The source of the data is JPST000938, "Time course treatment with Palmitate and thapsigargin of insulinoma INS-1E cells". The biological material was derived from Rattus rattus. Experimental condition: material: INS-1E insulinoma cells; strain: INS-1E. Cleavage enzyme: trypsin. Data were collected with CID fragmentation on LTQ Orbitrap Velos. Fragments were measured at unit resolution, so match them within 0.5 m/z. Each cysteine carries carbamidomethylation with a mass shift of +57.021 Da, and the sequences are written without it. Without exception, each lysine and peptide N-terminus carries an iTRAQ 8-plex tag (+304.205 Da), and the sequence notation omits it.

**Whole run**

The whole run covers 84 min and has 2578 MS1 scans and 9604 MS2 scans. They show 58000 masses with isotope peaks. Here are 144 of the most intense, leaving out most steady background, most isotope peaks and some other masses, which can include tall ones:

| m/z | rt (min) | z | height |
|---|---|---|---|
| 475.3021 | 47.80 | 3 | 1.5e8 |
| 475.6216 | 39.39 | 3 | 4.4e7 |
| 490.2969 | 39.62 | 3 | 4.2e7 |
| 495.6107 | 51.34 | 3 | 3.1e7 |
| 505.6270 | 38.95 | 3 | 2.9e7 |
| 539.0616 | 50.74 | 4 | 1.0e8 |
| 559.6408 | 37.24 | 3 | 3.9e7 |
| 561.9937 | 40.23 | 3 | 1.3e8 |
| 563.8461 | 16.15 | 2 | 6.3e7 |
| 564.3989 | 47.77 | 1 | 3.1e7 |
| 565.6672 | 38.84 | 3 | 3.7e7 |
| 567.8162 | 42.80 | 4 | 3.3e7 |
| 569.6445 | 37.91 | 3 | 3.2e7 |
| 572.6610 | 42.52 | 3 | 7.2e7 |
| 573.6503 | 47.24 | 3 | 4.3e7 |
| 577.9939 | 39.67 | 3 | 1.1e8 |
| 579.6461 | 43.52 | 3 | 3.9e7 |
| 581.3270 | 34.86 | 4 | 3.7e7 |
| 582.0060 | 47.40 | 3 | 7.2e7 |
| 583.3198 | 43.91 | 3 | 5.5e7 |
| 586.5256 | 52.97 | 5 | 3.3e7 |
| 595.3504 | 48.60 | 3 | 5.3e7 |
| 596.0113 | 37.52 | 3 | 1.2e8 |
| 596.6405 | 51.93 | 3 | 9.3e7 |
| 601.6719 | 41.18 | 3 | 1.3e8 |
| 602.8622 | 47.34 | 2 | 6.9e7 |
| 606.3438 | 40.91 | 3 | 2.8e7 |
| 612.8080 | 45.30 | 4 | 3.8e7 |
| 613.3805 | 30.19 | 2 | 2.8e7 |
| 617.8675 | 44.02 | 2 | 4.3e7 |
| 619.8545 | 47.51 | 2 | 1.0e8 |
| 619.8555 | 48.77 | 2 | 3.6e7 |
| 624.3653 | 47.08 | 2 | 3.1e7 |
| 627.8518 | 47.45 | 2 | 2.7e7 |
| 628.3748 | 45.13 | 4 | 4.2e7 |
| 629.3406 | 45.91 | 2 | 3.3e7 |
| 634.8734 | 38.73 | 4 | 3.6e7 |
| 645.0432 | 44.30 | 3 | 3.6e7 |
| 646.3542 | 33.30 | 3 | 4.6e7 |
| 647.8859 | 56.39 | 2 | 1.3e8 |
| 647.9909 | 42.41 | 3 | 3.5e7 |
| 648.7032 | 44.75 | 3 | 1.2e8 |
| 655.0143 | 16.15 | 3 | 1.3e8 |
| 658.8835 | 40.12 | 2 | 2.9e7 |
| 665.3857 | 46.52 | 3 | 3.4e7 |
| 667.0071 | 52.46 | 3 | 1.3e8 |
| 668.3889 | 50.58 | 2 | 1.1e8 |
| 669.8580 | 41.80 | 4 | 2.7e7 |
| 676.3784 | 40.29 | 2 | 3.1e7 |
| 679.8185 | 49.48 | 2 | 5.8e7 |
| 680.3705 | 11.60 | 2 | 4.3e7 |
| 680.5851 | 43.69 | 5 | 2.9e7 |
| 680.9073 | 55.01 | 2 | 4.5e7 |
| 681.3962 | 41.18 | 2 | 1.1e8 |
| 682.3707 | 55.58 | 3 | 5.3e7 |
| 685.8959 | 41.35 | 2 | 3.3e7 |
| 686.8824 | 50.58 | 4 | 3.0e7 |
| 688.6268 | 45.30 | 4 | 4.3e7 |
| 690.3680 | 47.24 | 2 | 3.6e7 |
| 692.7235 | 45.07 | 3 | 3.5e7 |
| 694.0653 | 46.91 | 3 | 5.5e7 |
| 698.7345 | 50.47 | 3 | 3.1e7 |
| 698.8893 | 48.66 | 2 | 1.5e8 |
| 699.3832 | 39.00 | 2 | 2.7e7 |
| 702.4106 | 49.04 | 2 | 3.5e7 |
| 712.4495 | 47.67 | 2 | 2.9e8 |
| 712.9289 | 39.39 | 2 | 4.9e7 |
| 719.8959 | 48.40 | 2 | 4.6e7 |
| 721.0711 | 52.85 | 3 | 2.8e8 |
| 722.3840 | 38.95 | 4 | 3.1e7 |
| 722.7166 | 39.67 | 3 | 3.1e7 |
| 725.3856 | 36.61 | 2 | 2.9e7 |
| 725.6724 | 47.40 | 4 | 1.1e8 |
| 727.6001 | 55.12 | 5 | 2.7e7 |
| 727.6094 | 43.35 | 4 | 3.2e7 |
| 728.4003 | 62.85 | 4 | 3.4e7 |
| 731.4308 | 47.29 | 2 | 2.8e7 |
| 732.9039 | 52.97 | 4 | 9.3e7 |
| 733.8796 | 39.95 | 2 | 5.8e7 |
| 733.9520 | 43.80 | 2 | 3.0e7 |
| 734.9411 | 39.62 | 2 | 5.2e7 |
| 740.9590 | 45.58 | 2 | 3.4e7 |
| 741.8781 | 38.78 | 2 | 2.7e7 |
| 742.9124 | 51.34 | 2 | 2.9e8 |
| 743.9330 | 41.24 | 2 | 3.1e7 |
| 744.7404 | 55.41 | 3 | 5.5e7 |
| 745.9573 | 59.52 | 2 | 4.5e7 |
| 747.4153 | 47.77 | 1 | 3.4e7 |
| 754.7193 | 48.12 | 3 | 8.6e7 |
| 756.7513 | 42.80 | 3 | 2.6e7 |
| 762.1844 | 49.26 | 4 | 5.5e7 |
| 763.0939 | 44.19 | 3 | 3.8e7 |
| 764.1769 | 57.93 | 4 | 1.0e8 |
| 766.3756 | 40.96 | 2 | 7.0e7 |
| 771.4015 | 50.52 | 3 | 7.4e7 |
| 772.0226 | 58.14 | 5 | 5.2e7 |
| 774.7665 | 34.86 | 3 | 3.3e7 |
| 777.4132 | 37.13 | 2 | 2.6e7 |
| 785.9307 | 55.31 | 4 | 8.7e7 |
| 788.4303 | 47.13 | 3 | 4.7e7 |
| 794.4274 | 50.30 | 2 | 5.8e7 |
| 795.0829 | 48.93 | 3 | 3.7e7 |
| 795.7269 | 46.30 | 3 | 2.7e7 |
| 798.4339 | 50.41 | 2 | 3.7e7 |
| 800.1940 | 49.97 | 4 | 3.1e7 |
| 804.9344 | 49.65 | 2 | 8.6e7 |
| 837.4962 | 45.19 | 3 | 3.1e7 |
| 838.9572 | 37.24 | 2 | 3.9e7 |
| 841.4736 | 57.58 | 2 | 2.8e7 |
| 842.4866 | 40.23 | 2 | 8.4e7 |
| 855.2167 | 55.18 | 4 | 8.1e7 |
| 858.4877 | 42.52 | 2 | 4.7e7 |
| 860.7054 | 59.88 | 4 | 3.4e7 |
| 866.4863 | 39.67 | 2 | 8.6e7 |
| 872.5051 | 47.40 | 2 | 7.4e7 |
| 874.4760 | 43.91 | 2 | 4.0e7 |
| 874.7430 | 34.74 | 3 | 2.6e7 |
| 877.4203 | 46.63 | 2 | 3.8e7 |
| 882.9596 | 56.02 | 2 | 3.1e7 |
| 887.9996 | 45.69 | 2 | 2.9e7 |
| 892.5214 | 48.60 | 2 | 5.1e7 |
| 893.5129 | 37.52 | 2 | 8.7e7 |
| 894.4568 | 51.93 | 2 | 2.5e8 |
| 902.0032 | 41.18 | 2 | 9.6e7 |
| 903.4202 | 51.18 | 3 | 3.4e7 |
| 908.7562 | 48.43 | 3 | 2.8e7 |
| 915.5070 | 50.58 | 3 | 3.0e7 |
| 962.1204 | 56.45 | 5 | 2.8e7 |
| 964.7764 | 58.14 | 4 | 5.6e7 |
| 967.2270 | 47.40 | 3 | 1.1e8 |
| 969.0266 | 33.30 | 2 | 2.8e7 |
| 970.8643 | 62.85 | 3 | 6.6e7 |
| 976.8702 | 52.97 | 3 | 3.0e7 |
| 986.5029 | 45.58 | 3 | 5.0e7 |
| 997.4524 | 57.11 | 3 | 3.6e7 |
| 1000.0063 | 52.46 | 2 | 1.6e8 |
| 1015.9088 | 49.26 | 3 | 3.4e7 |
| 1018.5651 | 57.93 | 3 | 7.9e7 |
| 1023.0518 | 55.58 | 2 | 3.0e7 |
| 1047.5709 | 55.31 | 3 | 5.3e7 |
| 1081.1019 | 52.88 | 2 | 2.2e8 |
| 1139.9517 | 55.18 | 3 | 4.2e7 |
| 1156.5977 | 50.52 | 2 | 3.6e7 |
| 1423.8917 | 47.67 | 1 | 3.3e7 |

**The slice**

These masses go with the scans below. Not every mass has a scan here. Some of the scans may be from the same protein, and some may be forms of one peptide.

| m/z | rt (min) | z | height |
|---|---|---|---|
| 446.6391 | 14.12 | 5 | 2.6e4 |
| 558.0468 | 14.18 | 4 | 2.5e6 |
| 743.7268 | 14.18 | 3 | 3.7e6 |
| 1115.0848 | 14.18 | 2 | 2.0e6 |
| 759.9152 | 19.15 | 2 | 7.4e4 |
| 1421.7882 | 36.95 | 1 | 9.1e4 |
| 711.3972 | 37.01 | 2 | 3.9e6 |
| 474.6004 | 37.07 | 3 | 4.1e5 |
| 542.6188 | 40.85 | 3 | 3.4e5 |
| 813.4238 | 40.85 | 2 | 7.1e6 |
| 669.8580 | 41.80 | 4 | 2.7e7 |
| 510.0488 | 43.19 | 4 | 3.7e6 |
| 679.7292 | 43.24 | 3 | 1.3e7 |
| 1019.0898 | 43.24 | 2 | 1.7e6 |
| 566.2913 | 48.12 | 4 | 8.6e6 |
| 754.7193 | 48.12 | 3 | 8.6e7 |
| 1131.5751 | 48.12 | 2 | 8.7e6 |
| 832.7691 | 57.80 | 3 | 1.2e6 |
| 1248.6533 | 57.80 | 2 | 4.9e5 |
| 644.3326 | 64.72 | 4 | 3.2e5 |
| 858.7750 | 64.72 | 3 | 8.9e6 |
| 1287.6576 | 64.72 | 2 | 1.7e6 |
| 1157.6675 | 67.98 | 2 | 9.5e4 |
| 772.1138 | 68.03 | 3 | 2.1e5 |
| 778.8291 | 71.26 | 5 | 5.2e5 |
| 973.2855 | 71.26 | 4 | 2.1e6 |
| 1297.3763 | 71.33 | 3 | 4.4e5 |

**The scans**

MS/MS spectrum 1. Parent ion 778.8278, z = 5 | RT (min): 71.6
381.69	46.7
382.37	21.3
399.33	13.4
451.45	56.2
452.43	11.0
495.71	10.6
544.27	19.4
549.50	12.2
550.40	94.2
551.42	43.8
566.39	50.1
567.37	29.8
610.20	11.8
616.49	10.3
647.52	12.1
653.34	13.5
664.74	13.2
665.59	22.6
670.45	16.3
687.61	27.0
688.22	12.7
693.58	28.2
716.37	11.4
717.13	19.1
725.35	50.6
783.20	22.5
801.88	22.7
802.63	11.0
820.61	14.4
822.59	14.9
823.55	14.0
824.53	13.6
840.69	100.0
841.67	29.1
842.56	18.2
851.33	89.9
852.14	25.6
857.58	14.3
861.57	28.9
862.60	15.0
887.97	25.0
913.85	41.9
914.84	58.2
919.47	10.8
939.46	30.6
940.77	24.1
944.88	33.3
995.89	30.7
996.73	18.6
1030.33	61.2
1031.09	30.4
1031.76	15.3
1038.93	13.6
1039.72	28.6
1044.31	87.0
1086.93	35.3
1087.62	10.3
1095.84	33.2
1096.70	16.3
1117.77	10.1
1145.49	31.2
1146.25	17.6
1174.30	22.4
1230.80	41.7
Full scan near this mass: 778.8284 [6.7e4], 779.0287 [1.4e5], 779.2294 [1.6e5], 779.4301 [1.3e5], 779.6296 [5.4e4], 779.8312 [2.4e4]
Explained peaks: y1+ at 451.45; y2+ at 550.40; y3+ at 665.59; y5+ at 861.57; y8+ at 1117.77; y9+ at 1230.80; b13++ at 840.69; b15++ at 995.89; b17++ at 1095.84; b18++ at 1145.49; y1+ iso1 at 452.43; y2+ iso1 at 551.42; y5+ iso1 at 862.60
Plausible peptides:
  ASLDRPFTSLESAFYSIVGLNSLGAQVPDVK [99%]
Protein: Dolichyl-diphosphooligosaccharide--protein glycosyltransferase subunit 2 (Rpn2, P25235, Rattus norvegicus)

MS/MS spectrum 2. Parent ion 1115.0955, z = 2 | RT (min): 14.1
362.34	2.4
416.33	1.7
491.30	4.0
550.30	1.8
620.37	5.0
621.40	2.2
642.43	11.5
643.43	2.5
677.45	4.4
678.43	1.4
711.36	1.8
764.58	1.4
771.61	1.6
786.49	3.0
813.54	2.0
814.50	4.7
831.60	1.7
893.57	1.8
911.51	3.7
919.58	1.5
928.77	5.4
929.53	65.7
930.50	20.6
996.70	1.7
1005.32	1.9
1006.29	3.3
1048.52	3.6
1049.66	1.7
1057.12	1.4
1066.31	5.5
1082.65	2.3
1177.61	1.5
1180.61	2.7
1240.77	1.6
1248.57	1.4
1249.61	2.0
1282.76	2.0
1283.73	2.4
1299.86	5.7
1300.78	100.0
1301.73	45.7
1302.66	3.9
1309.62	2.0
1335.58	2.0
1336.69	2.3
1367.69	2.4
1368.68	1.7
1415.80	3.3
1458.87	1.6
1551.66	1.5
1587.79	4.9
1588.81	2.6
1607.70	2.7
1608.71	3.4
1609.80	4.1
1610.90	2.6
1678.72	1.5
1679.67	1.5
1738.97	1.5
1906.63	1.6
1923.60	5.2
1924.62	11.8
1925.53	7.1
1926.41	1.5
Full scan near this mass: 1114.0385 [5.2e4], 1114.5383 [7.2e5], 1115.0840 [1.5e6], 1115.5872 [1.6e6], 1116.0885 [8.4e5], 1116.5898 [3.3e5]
Explained peaks: y3+ at 416.33; y5+ at 642.43; y8+ at 1300.78; y9+ at 1415.80; y11+ at 1609.80; b1+ at 362.34; b2+ at 491.30; b3+ at 620.37; b4+ at 677.45; b5+ at 814.50; b6+ at 929.53; b8+ at 1458.87; b9+ at 1587.79; y8-H2O+ at 1282.76; y8-NH3+ at 1283.73; b6-H2O+ at 911.51; a5+ at 786.49; b3+ iso1 at 621.40; y5+ iso1 at 643.43; b4+ iso1 at 678.43; b6+ iso1 at 930.50; y8+ iso1 at 1301.73; b9+ iso1 at 1588.81; y11+ iso1 at 1610.90
Plausible peptides:
  GEEGHDPKEPEQLR [90%]
Protein: Heterogeneous nuclear ribonucleoprotein A3 (Hnrnpa3, Q6URK4, Rattus norvegicus)

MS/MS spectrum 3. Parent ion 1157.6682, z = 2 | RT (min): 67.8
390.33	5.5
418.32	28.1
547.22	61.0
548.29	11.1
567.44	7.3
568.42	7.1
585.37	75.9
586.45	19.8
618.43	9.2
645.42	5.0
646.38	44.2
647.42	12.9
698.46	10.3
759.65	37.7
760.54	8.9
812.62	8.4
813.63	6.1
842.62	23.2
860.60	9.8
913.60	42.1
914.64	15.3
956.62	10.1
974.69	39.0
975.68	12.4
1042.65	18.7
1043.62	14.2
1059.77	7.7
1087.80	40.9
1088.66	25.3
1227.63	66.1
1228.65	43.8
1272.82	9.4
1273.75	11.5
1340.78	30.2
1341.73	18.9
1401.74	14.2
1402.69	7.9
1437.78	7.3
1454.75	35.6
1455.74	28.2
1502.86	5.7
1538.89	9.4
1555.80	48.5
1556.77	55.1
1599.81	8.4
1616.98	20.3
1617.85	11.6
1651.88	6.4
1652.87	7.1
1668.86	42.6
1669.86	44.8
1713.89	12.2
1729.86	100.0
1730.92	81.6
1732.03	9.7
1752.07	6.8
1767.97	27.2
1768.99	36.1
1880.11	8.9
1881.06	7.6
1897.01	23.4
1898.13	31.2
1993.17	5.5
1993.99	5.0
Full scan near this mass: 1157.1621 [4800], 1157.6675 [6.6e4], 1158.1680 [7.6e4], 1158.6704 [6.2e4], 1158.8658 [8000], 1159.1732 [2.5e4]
Explained peaks: y5+ at 585.37; y6+ at 698.46; y7+ at 812.62; y8+ at 913.60; y9+ at 1042.65; y11+ at 1227.63; y12+ at 1340.78; y13+ at 1454.75; y14+ at 1555.80; y15+ at 1668.86; y16+ at 1767.97; y17+ at 1897.01; b1+ at 418.32; b2+ at 547.22; b3+ at 646.38; b4+ at 759.65; b5+ at 860.60; b6+ at 974.69; b7+ at 1087.80; b9+ at 1272.82; b10+ at 1401.74; b11+ at 1502.86; b12+ at 1616.98; b13+ at 1729.86; y5-H2O+ at 567.44; y13-NH3+ at 1437.78; y15-NH3+ at 1651.88; b5-H2O+ at 842.62; b6-H2O+ at 956.62; b12-NH3+ at 1599.81; a1+ at 390.33; a3+ at 618.43; a7+ at 1059.77; b2+ iso1 at 548.29; y5+ iso1 at 586.45; b3+ iso1 at 647.42; b4+ iso1 at 760.54; y8+ iso1 at 914.64; b6+ iso1 at 975.68; y9+ iso1 at 1043.62; b7+ iso1 at 1088.66; y11+ iso1 at 1228.65; y12+ iso1 at 1341.73; b10+ iso1 at 1402.69; y13+ iso1 at 1455.74; y14+ iso1 at 1556.77; b12+ iso1 at 1617.85; y15-NH3+ iso1 at 1652.87; y15+ iso1 at 1669.86; b13+ iso1 at 1730.92; y16+ iso1 at 1768.99; y17+ iso1 at 1898.13
Plausible peptides:
  LEVLTNLANETNIPTVLR [99%]
Protein: AP-3 complex subunit beta (Ap3b2, A0ABK0LE23, Rattus norvegicus)

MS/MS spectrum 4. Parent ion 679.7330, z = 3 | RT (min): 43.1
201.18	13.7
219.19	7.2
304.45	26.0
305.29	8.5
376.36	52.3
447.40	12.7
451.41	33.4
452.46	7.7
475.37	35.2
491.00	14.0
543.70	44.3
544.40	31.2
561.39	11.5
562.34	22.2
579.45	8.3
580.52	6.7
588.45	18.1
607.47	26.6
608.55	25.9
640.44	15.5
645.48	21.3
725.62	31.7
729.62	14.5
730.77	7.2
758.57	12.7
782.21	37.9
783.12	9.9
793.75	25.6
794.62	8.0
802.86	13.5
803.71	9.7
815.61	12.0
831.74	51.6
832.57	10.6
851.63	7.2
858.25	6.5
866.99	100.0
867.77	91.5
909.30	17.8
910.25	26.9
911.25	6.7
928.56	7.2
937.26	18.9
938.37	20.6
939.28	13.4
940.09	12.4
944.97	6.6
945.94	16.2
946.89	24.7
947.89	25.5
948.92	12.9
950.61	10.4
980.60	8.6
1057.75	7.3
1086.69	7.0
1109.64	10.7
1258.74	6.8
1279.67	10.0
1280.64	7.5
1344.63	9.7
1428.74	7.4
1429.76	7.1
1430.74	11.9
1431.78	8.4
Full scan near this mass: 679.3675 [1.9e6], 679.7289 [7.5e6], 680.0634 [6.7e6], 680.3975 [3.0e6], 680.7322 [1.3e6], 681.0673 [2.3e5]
Explained peaks: y1+ at 451.41; y2+ at 607.47; y2++ at 304.45; y4+ at 851.63; y5+ at 980.60; y5++ at 491.00; y6+ at 1109.64; y8+ at 1279.67; y8++ at 640.44; y10++ at 725.62; y11++ at 782.21; y12++ at 831.74; b1+ at 376.36; b2+ at 475.37; b3+ at 588.45; b4+ at 645.48; b5+ at 758.57; b6+ at 815.61; b7+ at 928.56; b8+ at 1057.75; b11+ at 1430.74; a2+ at 447.40; y1+ iso1 at 452.46; y8+ iso1 at 1280.64; b11+ iso1 at 1431.78
Plausible peptides:
  AVIGIGIEEEDRK [99%]
Protein: Pre-mRNA-processing factor 6 (Prpf6, A1A5S1, Rattus norvegicus)

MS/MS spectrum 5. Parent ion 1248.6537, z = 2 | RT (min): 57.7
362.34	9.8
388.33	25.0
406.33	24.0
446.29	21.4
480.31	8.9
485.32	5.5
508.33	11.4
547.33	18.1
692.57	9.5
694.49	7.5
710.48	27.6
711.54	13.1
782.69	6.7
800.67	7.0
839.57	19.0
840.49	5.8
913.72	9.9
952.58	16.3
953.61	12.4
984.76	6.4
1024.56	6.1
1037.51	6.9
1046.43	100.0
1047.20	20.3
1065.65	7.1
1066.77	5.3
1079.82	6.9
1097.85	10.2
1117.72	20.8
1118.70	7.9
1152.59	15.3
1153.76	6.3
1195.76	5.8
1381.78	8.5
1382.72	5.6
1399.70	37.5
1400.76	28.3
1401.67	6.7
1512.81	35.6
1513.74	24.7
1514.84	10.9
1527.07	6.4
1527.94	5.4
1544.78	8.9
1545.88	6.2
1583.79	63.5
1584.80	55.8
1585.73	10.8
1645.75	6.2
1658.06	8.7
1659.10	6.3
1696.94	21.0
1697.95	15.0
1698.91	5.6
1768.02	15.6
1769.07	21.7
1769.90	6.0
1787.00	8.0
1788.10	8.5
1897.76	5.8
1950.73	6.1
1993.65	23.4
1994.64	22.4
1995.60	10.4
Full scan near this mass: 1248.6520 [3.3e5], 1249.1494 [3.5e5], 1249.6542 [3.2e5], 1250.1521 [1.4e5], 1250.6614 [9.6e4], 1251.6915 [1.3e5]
Explained peaks: y4+ at 446.29; y5+ at 547.33; y6+ at 710.48; y7+ at 839.57; y8+ at 952.58; y9+ at 1065.65; y10+ at 1152.59; y12+ at 1399.70; y13+ at 1512.81; y14+ at 1583.79; y15+ at 1696.94; y16+ at 1768.02; y19++ at 1046.43; b1+ at 406.33; b5+ at 800.67; b6+ at 913.72; b7+ at 984.76; b8+ at 1097.85; b12+ at 1544.78; b13+ at 1658.06; b14+ at 1787.00; y12-H2O+ at 1381.78; b2-H2O+ at 485.32; b5-H2O+ at 782.69; b8-H2O+ at 1079.82; b14-H2O+ at 1769.07; y7+ iso1 at 840.49; y8+ iso1 at 953.61; y9+ iso1 at 1066.77; y10+ iso1 at 1153.76; y12+ iso1 at 1400.76; y13+ iso1 at 1513.74; b12+ iso1 at 1545.88; y14+ iso1 at 1584.80; b13+ iso1 at 1659.10; y15+ iso1 at 1697.95; b14-H2O+ iso1 at 1769.90; b14+ iso1 at 1788.10
Plausible peptides:
  TPPEAIALCSSLLEYTPSSR [99%]
Protein: Glycogen synthase kinase-3 alpha (Gsk3a, P18265, Rattus norvegicus)

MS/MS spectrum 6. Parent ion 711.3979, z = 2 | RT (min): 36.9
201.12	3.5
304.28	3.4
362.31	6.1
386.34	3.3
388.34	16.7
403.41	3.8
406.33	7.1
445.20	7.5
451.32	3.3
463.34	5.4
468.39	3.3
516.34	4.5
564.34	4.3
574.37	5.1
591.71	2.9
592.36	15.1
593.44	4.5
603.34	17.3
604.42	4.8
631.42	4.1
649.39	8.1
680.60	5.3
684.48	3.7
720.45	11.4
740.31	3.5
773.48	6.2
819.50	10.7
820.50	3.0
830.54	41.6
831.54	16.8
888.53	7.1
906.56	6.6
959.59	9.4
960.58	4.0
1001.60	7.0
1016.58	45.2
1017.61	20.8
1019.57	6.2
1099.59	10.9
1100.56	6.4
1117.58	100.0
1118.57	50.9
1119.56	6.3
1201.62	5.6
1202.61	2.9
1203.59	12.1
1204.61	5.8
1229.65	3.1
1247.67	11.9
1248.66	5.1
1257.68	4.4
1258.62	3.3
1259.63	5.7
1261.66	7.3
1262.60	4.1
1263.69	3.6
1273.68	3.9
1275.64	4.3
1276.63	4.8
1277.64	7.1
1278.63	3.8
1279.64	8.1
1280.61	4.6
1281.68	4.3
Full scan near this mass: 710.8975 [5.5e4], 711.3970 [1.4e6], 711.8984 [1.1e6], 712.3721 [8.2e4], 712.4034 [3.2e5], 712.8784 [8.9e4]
Explained peaks: y2+ at 304.28; y3+ at 403.41; y4+ at 516.34; y5+ at 603.34; y7+ at 773.48; y8+ at 830.54; y9+ at 959.59; y10+ at 1016.58; b1+ at 406.33; b2+ at 463.34; b3+ at 592.36; b4+ at 649.39; b5+ at 720.45; b6+ at 819.50; b7+ at 906.56; b8+ at 1019.57; b10+ at 1247.67; y3-NH3+ at 386.34; y6-H2O+ at 684.48; b3-H2O+ at 574.37; b4-H2O+ at 631.42; b7-H2O+ at 888.53; b8-H2O+ at 1001.60; b10-H2O+ at 1229.65; a3+ at 564.34; b3+ iso1 at 593.44; y5+ iso1 at 604.42; b6+ iso1 at 820.50; y8+ iso1 at 831.54; y9+ iso1 at 960.58; y10+ iso1 at 1017.61; b10+ iso1 at 1248.66
Plausible peptides:
  TGEGAVSLVER [99%]
Protein: Anaphase-promoting complex subunit 5 (Anapc5, A1L1K3, Rattus norvegicus)

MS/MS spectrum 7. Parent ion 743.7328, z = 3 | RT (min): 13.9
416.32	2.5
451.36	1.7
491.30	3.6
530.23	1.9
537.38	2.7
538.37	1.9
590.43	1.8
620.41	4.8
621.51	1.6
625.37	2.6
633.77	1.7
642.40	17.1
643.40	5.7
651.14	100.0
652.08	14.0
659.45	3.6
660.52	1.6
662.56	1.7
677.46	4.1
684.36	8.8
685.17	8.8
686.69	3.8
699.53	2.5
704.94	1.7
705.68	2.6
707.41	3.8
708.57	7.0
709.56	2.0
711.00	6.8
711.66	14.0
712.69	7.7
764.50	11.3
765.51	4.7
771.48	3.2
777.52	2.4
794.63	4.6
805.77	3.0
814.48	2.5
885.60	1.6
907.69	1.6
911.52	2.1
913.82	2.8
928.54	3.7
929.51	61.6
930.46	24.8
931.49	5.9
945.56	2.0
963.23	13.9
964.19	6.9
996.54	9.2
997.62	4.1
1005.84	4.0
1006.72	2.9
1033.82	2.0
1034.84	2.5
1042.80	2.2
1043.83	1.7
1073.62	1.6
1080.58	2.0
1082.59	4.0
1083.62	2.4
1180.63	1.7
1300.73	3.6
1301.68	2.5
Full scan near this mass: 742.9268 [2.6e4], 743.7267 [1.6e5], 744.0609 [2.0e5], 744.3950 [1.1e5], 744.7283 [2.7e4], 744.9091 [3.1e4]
The same neutral mass as scan 2, in a different charge state and at about the same time. Shared peaks include that scan's b2+, b3+, b4+, b5+, b6+, y3+, y5+ and y8+.
Explained peaks: y3+ at 416.32; y5+ at 642.40; y6+ at 771.48; y8+ at 1300.73; y8++ at 651.14; y9++ at 708.57; y11++ at 805.77; b2+ at 491.30; b3+ at 620.41; b4+ at 677.46; b5+ at 814.48; b6+ at 929.51; b9++ at 794.63; y5-NH3+ at 625.37; b4-H2O+ at 659.45; b6-H2O+ at 911.52; b3+ iso1 at 621.51; y5+ iso1 at 643.40; b4-H2O+ iso1 at 660.52; b6+ iso1 at 930.46; y8+ iso1 at 1301.68
Plausible peptides:
  GEEGHDPKEPEQLR [90%]
Protein: Heterogeneous nuclear ribonucleoprotein A3 (Hnrnpa3, Q6URK4, Rattus norvegicus)

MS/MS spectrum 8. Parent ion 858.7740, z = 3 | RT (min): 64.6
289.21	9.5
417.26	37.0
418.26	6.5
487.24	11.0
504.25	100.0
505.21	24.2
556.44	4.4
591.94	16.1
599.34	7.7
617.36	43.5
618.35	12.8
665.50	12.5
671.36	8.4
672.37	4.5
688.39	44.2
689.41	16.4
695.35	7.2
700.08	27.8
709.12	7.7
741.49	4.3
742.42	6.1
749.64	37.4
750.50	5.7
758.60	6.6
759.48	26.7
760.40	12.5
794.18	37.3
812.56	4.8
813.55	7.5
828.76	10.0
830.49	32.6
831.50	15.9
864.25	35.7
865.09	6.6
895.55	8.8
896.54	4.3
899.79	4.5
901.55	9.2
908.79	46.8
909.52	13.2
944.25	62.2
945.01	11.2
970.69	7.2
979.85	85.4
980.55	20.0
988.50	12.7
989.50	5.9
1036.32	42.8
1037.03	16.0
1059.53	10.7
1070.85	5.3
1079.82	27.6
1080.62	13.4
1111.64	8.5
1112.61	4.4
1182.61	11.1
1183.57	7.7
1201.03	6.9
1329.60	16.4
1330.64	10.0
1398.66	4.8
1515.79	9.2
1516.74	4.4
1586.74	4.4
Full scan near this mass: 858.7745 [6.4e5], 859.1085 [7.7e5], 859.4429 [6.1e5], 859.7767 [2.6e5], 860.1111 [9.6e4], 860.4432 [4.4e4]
Explained peaks: y2+ at 289.21; y3+ at 417.26; y4+ at 504.25; y5+ at 617.36; y6+ at 688.39; y7+ at 759.48; y8+ at 830.49; y9+ at 901.55; y10+ at 988.50; y11+ at 1059.53; b3+ at 695.35; b5+ at 895.55; b7+ at 1111.64; b7++ at 556.44; b8+ at 1182.61; b8++ at 591.94; b9+ at 1329.60; b9++ at 665.50; b11+ at 1515.79; b11++ at 758.60; b12+ at 1586.74; b12++ at 794.18; b15++ at 908.79; b16++ at 944.25; b17++ at 979.85; b18++ at 1036.32; b19++ at 1079.82; y4-NH3+ at 487.24; y5-H2O+ at 599.34; y6-NH3+ at 671.36; y7-H2O+ at 741.49; y7-NH3+ at 742.42; y8-H2O+ at 812.56; b10-H2O+ at 1398.66; b11-H2O++ at 749.64; b14-H2O++ at 864.25; y3+ iso1 at 418.26; y4+ iso1 at 505.21; y5+ iso1 at 618.35; y6-NH3+ iso1 at 672.37; y6+ iso1 at 689.41; y7+ iso1 at 760.40; y8+ iso1 at 831.50; b5+ iso1 at 896.54; y10+ iso1 at 989.50; b7+ iso1 at 1112.61; b8+ iso1 at 1183.57; b9+ iso1 at 1330.64; b11+ iso1 at 1516.74
Plausible peptides:
  NFESLSEAFSVASAAAALSQNR [99%]
Protein: Dolichyl-diphosphooligosaccharide--protein glycosyltransferase subunit 2 (Rpn2, P25235, Rattus norvegicus)

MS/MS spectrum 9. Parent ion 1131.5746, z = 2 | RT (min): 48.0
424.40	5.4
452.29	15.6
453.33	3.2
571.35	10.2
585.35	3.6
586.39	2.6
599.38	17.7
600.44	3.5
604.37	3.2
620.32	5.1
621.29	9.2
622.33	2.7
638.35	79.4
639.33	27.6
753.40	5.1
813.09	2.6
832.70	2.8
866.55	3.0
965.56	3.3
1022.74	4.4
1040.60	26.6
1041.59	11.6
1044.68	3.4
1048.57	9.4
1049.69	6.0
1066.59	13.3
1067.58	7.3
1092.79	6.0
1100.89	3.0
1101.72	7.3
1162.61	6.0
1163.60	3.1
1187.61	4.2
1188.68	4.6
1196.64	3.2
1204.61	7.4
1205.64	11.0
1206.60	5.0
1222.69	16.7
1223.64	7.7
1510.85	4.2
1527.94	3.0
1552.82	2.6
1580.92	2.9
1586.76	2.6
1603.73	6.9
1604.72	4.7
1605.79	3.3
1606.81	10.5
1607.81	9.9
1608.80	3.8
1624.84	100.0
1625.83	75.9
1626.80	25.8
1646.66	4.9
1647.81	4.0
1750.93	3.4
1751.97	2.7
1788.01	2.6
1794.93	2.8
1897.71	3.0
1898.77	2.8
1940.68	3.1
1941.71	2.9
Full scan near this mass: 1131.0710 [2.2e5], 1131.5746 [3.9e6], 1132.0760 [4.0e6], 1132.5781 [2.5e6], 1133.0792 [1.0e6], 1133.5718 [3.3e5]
Explained peaks: y5+ at 638.35; y6+ at 753.40; y7+ at 866.55; y8+ at 965.56; y9+ at 1066.59; y10+ at 1222.69; y15++ at 832.70; b1+ at 452.29; b2+ at 599.38; b7+ at 1040.60; b8+ at 1196.64; b12+ at 1624.84; b13+ at 1788.01; y5-H2O+ at 620.32; y5-NH3+ at 621.29; y9-H2O+ at 1048.57; y10-H2O+ at 1204.61; y10-NH3+ at 1205.64; b12-H2O+ at 1606.81; a1+ at 424.40; a2+ at 571.35; b1+ iso1 at 453.33; b2+ iso1 at 600.44; y5-NH3+ iso1 at 622.33; y5+ iso1 at 639.33; b7+ iso1 at 1041.59; y9-H2O+ iso1 at 1049.69; y9+ iso1 at 1067.58; y10-NH3+ iso1 at 1206.60; y10+ iso1 at 1223.64; b12-H2O+ iso1 at 1607.81; b12+ iso1 at 1625.83
Plausible peptides:
  FFPASADRTVIDYNGER [99%]
Protein: Protein disulfide-isomerase (P4hb, P04785, Rattus norvegicus)

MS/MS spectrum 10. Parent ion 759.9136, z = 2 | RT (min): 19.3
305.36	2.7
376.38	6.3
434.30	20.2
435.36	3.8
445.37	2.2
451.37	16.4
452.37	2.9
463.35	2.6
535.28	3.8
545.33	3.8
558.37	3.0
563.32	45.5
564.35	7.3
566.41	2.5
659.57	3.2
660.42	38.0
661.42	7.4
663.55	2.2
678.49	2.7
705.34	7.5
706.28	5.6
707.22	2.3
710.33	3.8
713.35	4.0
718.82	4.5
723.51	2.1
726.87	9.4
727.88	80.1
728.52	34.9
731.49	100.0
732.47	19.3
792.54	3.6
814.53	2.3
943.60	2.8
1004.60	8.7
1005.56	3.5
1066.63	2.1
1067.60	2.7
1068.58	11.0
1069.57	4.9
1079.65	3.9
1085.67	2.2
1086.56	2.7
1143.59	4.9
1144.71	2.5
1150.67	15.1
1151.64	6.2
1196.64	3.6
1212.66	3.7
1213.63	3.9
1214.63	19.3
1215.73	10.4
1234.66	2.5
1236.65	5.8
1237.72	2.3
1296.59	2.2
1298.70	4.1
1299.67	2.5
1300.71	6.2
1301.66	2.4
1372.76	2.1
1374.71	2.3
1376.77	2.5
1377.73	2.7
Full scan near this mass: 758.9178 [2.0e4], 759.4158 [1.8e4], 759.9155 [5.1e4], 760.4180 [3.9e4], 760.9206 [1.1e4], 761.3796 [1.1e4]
Explained peaks: y1+ at 451.37; y2+ at 566.41; y3+ at 713.35; y4+ at 814.53; y5+ at 943.60; y7+ at 1143.59; b1+ at 376.38; b2+ at 463.35; b4+ at 705.34; b7+ at 1068.58; y1-NH3+ at 434.30; y7-H2O++ at 563.32; b2-H2O+ at 445.37; b3-H2O+ at 558.37; y1+ iso1 at 452.37; b7+ iso1 at 1069.57; y7+ iso1 at 1144.71
Plausible peptides:
  ASLETM(+15.99)DK [99%]
Protein: Fatty-acid amide hydrolase 1 (Faah, P97612, Rattus norvegicus)

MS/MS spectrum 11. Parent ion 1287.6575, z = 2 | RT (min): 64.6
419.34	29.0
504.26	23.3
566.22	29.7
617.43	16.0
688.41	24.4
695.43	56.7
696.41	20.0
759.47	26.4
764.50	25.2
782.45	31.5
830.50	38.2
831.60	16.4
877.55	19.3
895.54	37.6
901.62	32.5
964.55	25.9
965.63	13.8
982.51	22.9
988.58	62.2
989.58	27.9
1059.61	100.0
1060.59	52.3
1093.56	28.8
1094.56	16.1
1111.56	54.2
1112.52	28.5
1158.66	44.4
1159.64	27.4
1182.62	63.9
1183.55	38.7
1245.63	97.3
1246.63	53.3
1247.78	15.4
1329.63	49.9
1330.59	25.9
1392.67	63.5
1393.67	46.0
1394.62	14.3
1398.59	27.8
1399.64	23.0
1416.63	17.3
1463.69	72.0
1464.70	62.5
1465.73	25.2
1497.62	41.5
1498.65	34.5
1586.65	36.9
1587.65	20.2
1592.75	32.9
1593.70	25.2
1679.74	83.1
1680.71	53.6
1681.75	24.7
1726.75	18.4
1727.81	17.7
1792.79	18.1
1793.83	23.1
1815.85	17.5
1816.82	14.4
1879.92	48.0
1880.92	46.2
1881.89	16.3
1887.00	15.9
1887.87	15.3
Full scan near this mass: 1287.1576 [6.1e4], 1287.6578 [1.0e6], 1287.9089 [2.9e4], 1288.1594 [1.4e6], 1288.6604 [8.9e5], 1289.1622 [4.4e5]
The same neutral mass as scan 8, at another charge and at about the same time. The peaks in common include scan 8's y4+, y5+, y6+, y7+, y8+, y9+, y10+ and y11+.
Explained peaks: y4+ at 504.26; y5+ at 617.43; y6+ at 688.41; y7+ at 759.47; y8+ at 830.50; y9+ at 901.62; y10+ at 988.58; y11+ at 1059.61; y12+ at 1158.66; y13+ at 1245.63; y14+ at 1392.67; y15+ at 1463.69; y16+ at 1592.75; y17+ at 1679.74; y18+ at 1792.79; y19+ at 1879.92; b1+ at 419.34; b2+ at 566.22; b3+ at 695.43; b4+ at 782.45; b5+ at 895.54; b6+ at 982.51; b7+ at 1111.56; b8+ at 1182.62; b9+ at 1329.63; b10+ at 1416.63; b12+ at 1586.65; b15+ at 1815.85; b16+ at 1887.00; b4-H2O+ at 764.50; b5-H2O+ at 877.55; b6-H2O+ at 964.55; b7-H2O+ at 1093.56; b10-H2O+ at 1398.59; b14-H2O+ at 1726.75; b3+ iso1 at 696.41; y8+ iso1 at 831.60; y10+ iso1 at 989.58; y11+ iso1 at 1060.59; b7+ iso1 at 1112.52; y12+ iso1 at 1159.64; b8+ iso1 at 1183.55; y13+ iso1 at 1246.63; b9+ iso1 at 1330.59; y14+ iso1 at 1393.67; y15+ iso1 at 1464.70; b12+ iso1 at 1587.65; y16+ iso1 at 1593.70; y17+ iso1 at 1680.71; y18+ iso1 at 1793.83; b15+ iso1 at 1816.82; y19+ iso1 at 1880.92; b16+ iso1 at 1887.87
Plausible peptides:
  NFESLSEAFSVASAAAALSQNR [99%]
Protein: Dolichyl-diphosphooligosaccharide--protein glycosyltransferase subunit 2 (Rpn2, P25235, Rattus norvegicus)

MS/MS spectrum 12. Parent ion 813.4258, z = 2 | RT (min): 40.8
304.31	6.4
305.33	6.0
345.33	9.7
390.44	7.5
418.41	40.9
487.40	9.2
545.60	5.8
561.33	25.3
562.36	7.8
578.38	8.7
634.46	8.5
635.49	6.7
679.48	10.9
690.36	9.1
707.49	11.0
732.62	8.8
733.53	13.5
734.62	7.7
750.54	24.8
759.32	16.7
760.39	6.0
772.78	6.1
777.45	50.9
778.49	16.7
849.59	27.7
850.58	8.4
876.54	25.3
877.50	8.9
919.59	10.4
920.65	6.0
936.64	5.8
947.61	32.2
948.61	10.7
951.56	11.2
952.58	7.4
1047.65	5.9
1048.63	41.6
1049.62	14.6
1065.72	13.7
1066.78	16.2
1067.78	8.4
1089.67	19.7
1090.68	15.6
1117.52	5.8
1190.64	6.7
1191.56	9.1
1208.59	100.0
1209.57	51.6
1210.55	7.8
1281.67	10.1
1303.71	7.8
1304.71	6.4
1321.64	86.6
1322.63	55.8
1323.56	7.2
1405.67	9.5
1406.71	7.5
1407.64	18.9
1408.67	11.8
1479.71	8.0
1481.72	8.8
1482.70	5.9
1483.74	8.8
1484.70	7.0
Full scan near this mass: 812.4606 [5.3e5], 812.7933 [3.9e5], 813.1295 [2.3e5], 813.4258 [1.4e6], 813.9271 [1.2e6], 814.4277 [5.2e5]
Explained peaks: y3+ at 345.33; y5+ at 561.33; y6+ at 690.36; y7+ at 777.45; y8+ at 876.54; y9+ at 947.61; y10+ at 1048.63; y11+ at 1208.59; b1+ at 418.41; b2+ at 578.38; b3+ at 679.48; b4+ at 750.54; b5+ at 849.59; b6+ at 936.64; b7+ at 1065.72; b9+ at 1281.67; y11-H2O+ at 1190.64; y11-NH3+ at 1191.56; b4-H2O+ at 732.62; b4-NH3+ at 733.53; b7-H2O+ at 1047.65; a1+ at 390.44; y5+ iso1 at 562.36; b4-NH3+ iso1 at 734.62; y7+ iso1 at 778.49; b5+ iso1 at 850.58; y8+ iso1 at 877.50; y9+ iso1 at 948.61; y10+ iso1 at 1049.62; y11+ iso1 at 1209.57
Plausible peptides:
  LCTAVSESEVAR [99%]
Protein: Mitochondrial-processing peptidase subunit beta (Pmpcb, Q03346, Rattus norvegicus)

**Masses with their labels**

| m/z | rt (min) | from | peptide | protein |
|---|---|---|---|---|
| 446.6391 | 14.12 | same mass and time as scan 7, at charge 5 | GEEGHDPKEPEQLR | Hnrnpa3 |
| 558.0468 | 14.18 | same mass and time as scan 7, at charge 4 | GEEGHDPKEPEQLR | Hnrnpa3 |
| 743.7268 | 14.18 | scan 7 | GEEGHDPKEPEQLR | Hnrnpa3 |
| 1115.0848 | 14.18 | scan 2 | GEEGHDPKEPEQLR | Hnrnpa3 |
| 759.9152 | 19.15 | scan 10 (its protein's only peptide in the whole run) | ASLETM(+15.99)DK | Faah (rests on one peptide) |
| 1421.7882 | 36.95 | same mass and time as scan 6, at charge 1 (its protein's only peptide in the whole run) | TGEGAVSLVER | Anapc5 (rests on one peptide) |
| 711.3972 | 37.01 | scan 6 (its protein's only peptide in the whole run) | TGEGAVSLVER | Anapc5 (rests on one peptide) |
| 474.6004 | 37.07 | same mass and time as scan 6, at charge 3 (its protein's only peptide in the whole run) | TGEGAVSLVER | Anapc5 (rests on one peptide) |
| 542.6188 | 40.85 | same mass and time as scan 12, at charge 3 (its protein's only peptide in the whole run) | LCTAVSESEVAR | Pmpcb (rests on one peptide) |
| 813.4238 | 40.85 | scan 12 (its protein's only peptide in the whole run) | LCTAVSESEVAR | Pmpcb (rests on one peptide) |
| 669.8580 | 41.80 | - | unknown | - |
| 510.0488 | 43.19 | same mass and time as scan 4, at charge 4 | AVIGIGIEEEDRK | Prpf6 |
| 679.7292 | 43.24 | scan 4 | AVIGIGIEEEDRK | Prpf6 |
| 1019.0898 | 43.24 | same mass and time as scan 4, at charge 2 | AVIGIGIEEEDRK | Prpf6 |
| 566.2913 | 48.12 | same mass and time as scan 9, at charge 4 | FFPASADRTVIDYNGER | P4hb |
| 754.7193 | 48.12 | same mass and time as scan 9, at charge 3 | FFPASADRTVIDYNGER | P4hb |
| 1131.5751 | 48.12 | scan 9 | FFPASADRTVIDYNGER | P4hb |
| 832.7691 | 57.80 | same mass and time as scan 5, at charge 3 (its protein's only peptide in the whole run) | TPPEAIALCSSLLEYTPSSR | Gsk3a (rests on one peptide) |
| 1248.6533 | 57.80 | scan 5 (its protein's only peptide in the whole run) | TPPEAIALCSSLLEYTPSSR | Gsk3a (rests on one peptide) |
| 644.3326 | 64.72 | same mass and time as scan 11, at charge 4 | NFESLSEAFSVASAAAALSQNR | Rpn2 |
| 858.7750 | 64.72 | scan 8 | NFESLSEAFSVASAAAALSQNR | Rpn2 |
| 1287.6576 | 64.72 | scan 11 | NFESLSEAFSVASAAAALSQNR | Rpn2 |
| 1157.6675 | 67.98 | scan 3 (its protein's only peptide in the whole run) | LEVLTNLANETNIPTVLR | Ap3b2 (rests on one peptide) |
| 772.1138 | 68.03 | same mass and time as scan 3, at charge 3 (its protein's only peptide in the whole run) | LEVLTNLANETNIPTVLR | Ap3b2 (rests on one peptide) |
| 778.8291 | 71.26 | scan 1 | ASLDRPFTSLESAFYSIVGLNSLGAQVPDVK | Rpn2 |
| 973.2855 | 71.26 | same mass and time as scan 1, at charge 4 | ASLDRPFTSLESAFYSIVGLNSLGAQVPDVK | Rpn2 |
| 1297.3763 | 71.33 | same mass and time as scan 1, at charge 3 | ASLDRPFTSLESAFYSIVGLNSLGAQVPDVK | Rpn2 |

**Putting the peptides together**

- Scans 1, 8 and 11: 2 peptides of Dolichyl-diphosphooligosaccharide--protein glycosyltransferase subunit 2 (Rpn2, P25235, Rattus norvegicus). These scans cover residues 39-69 and 245-266 of its 631 residues.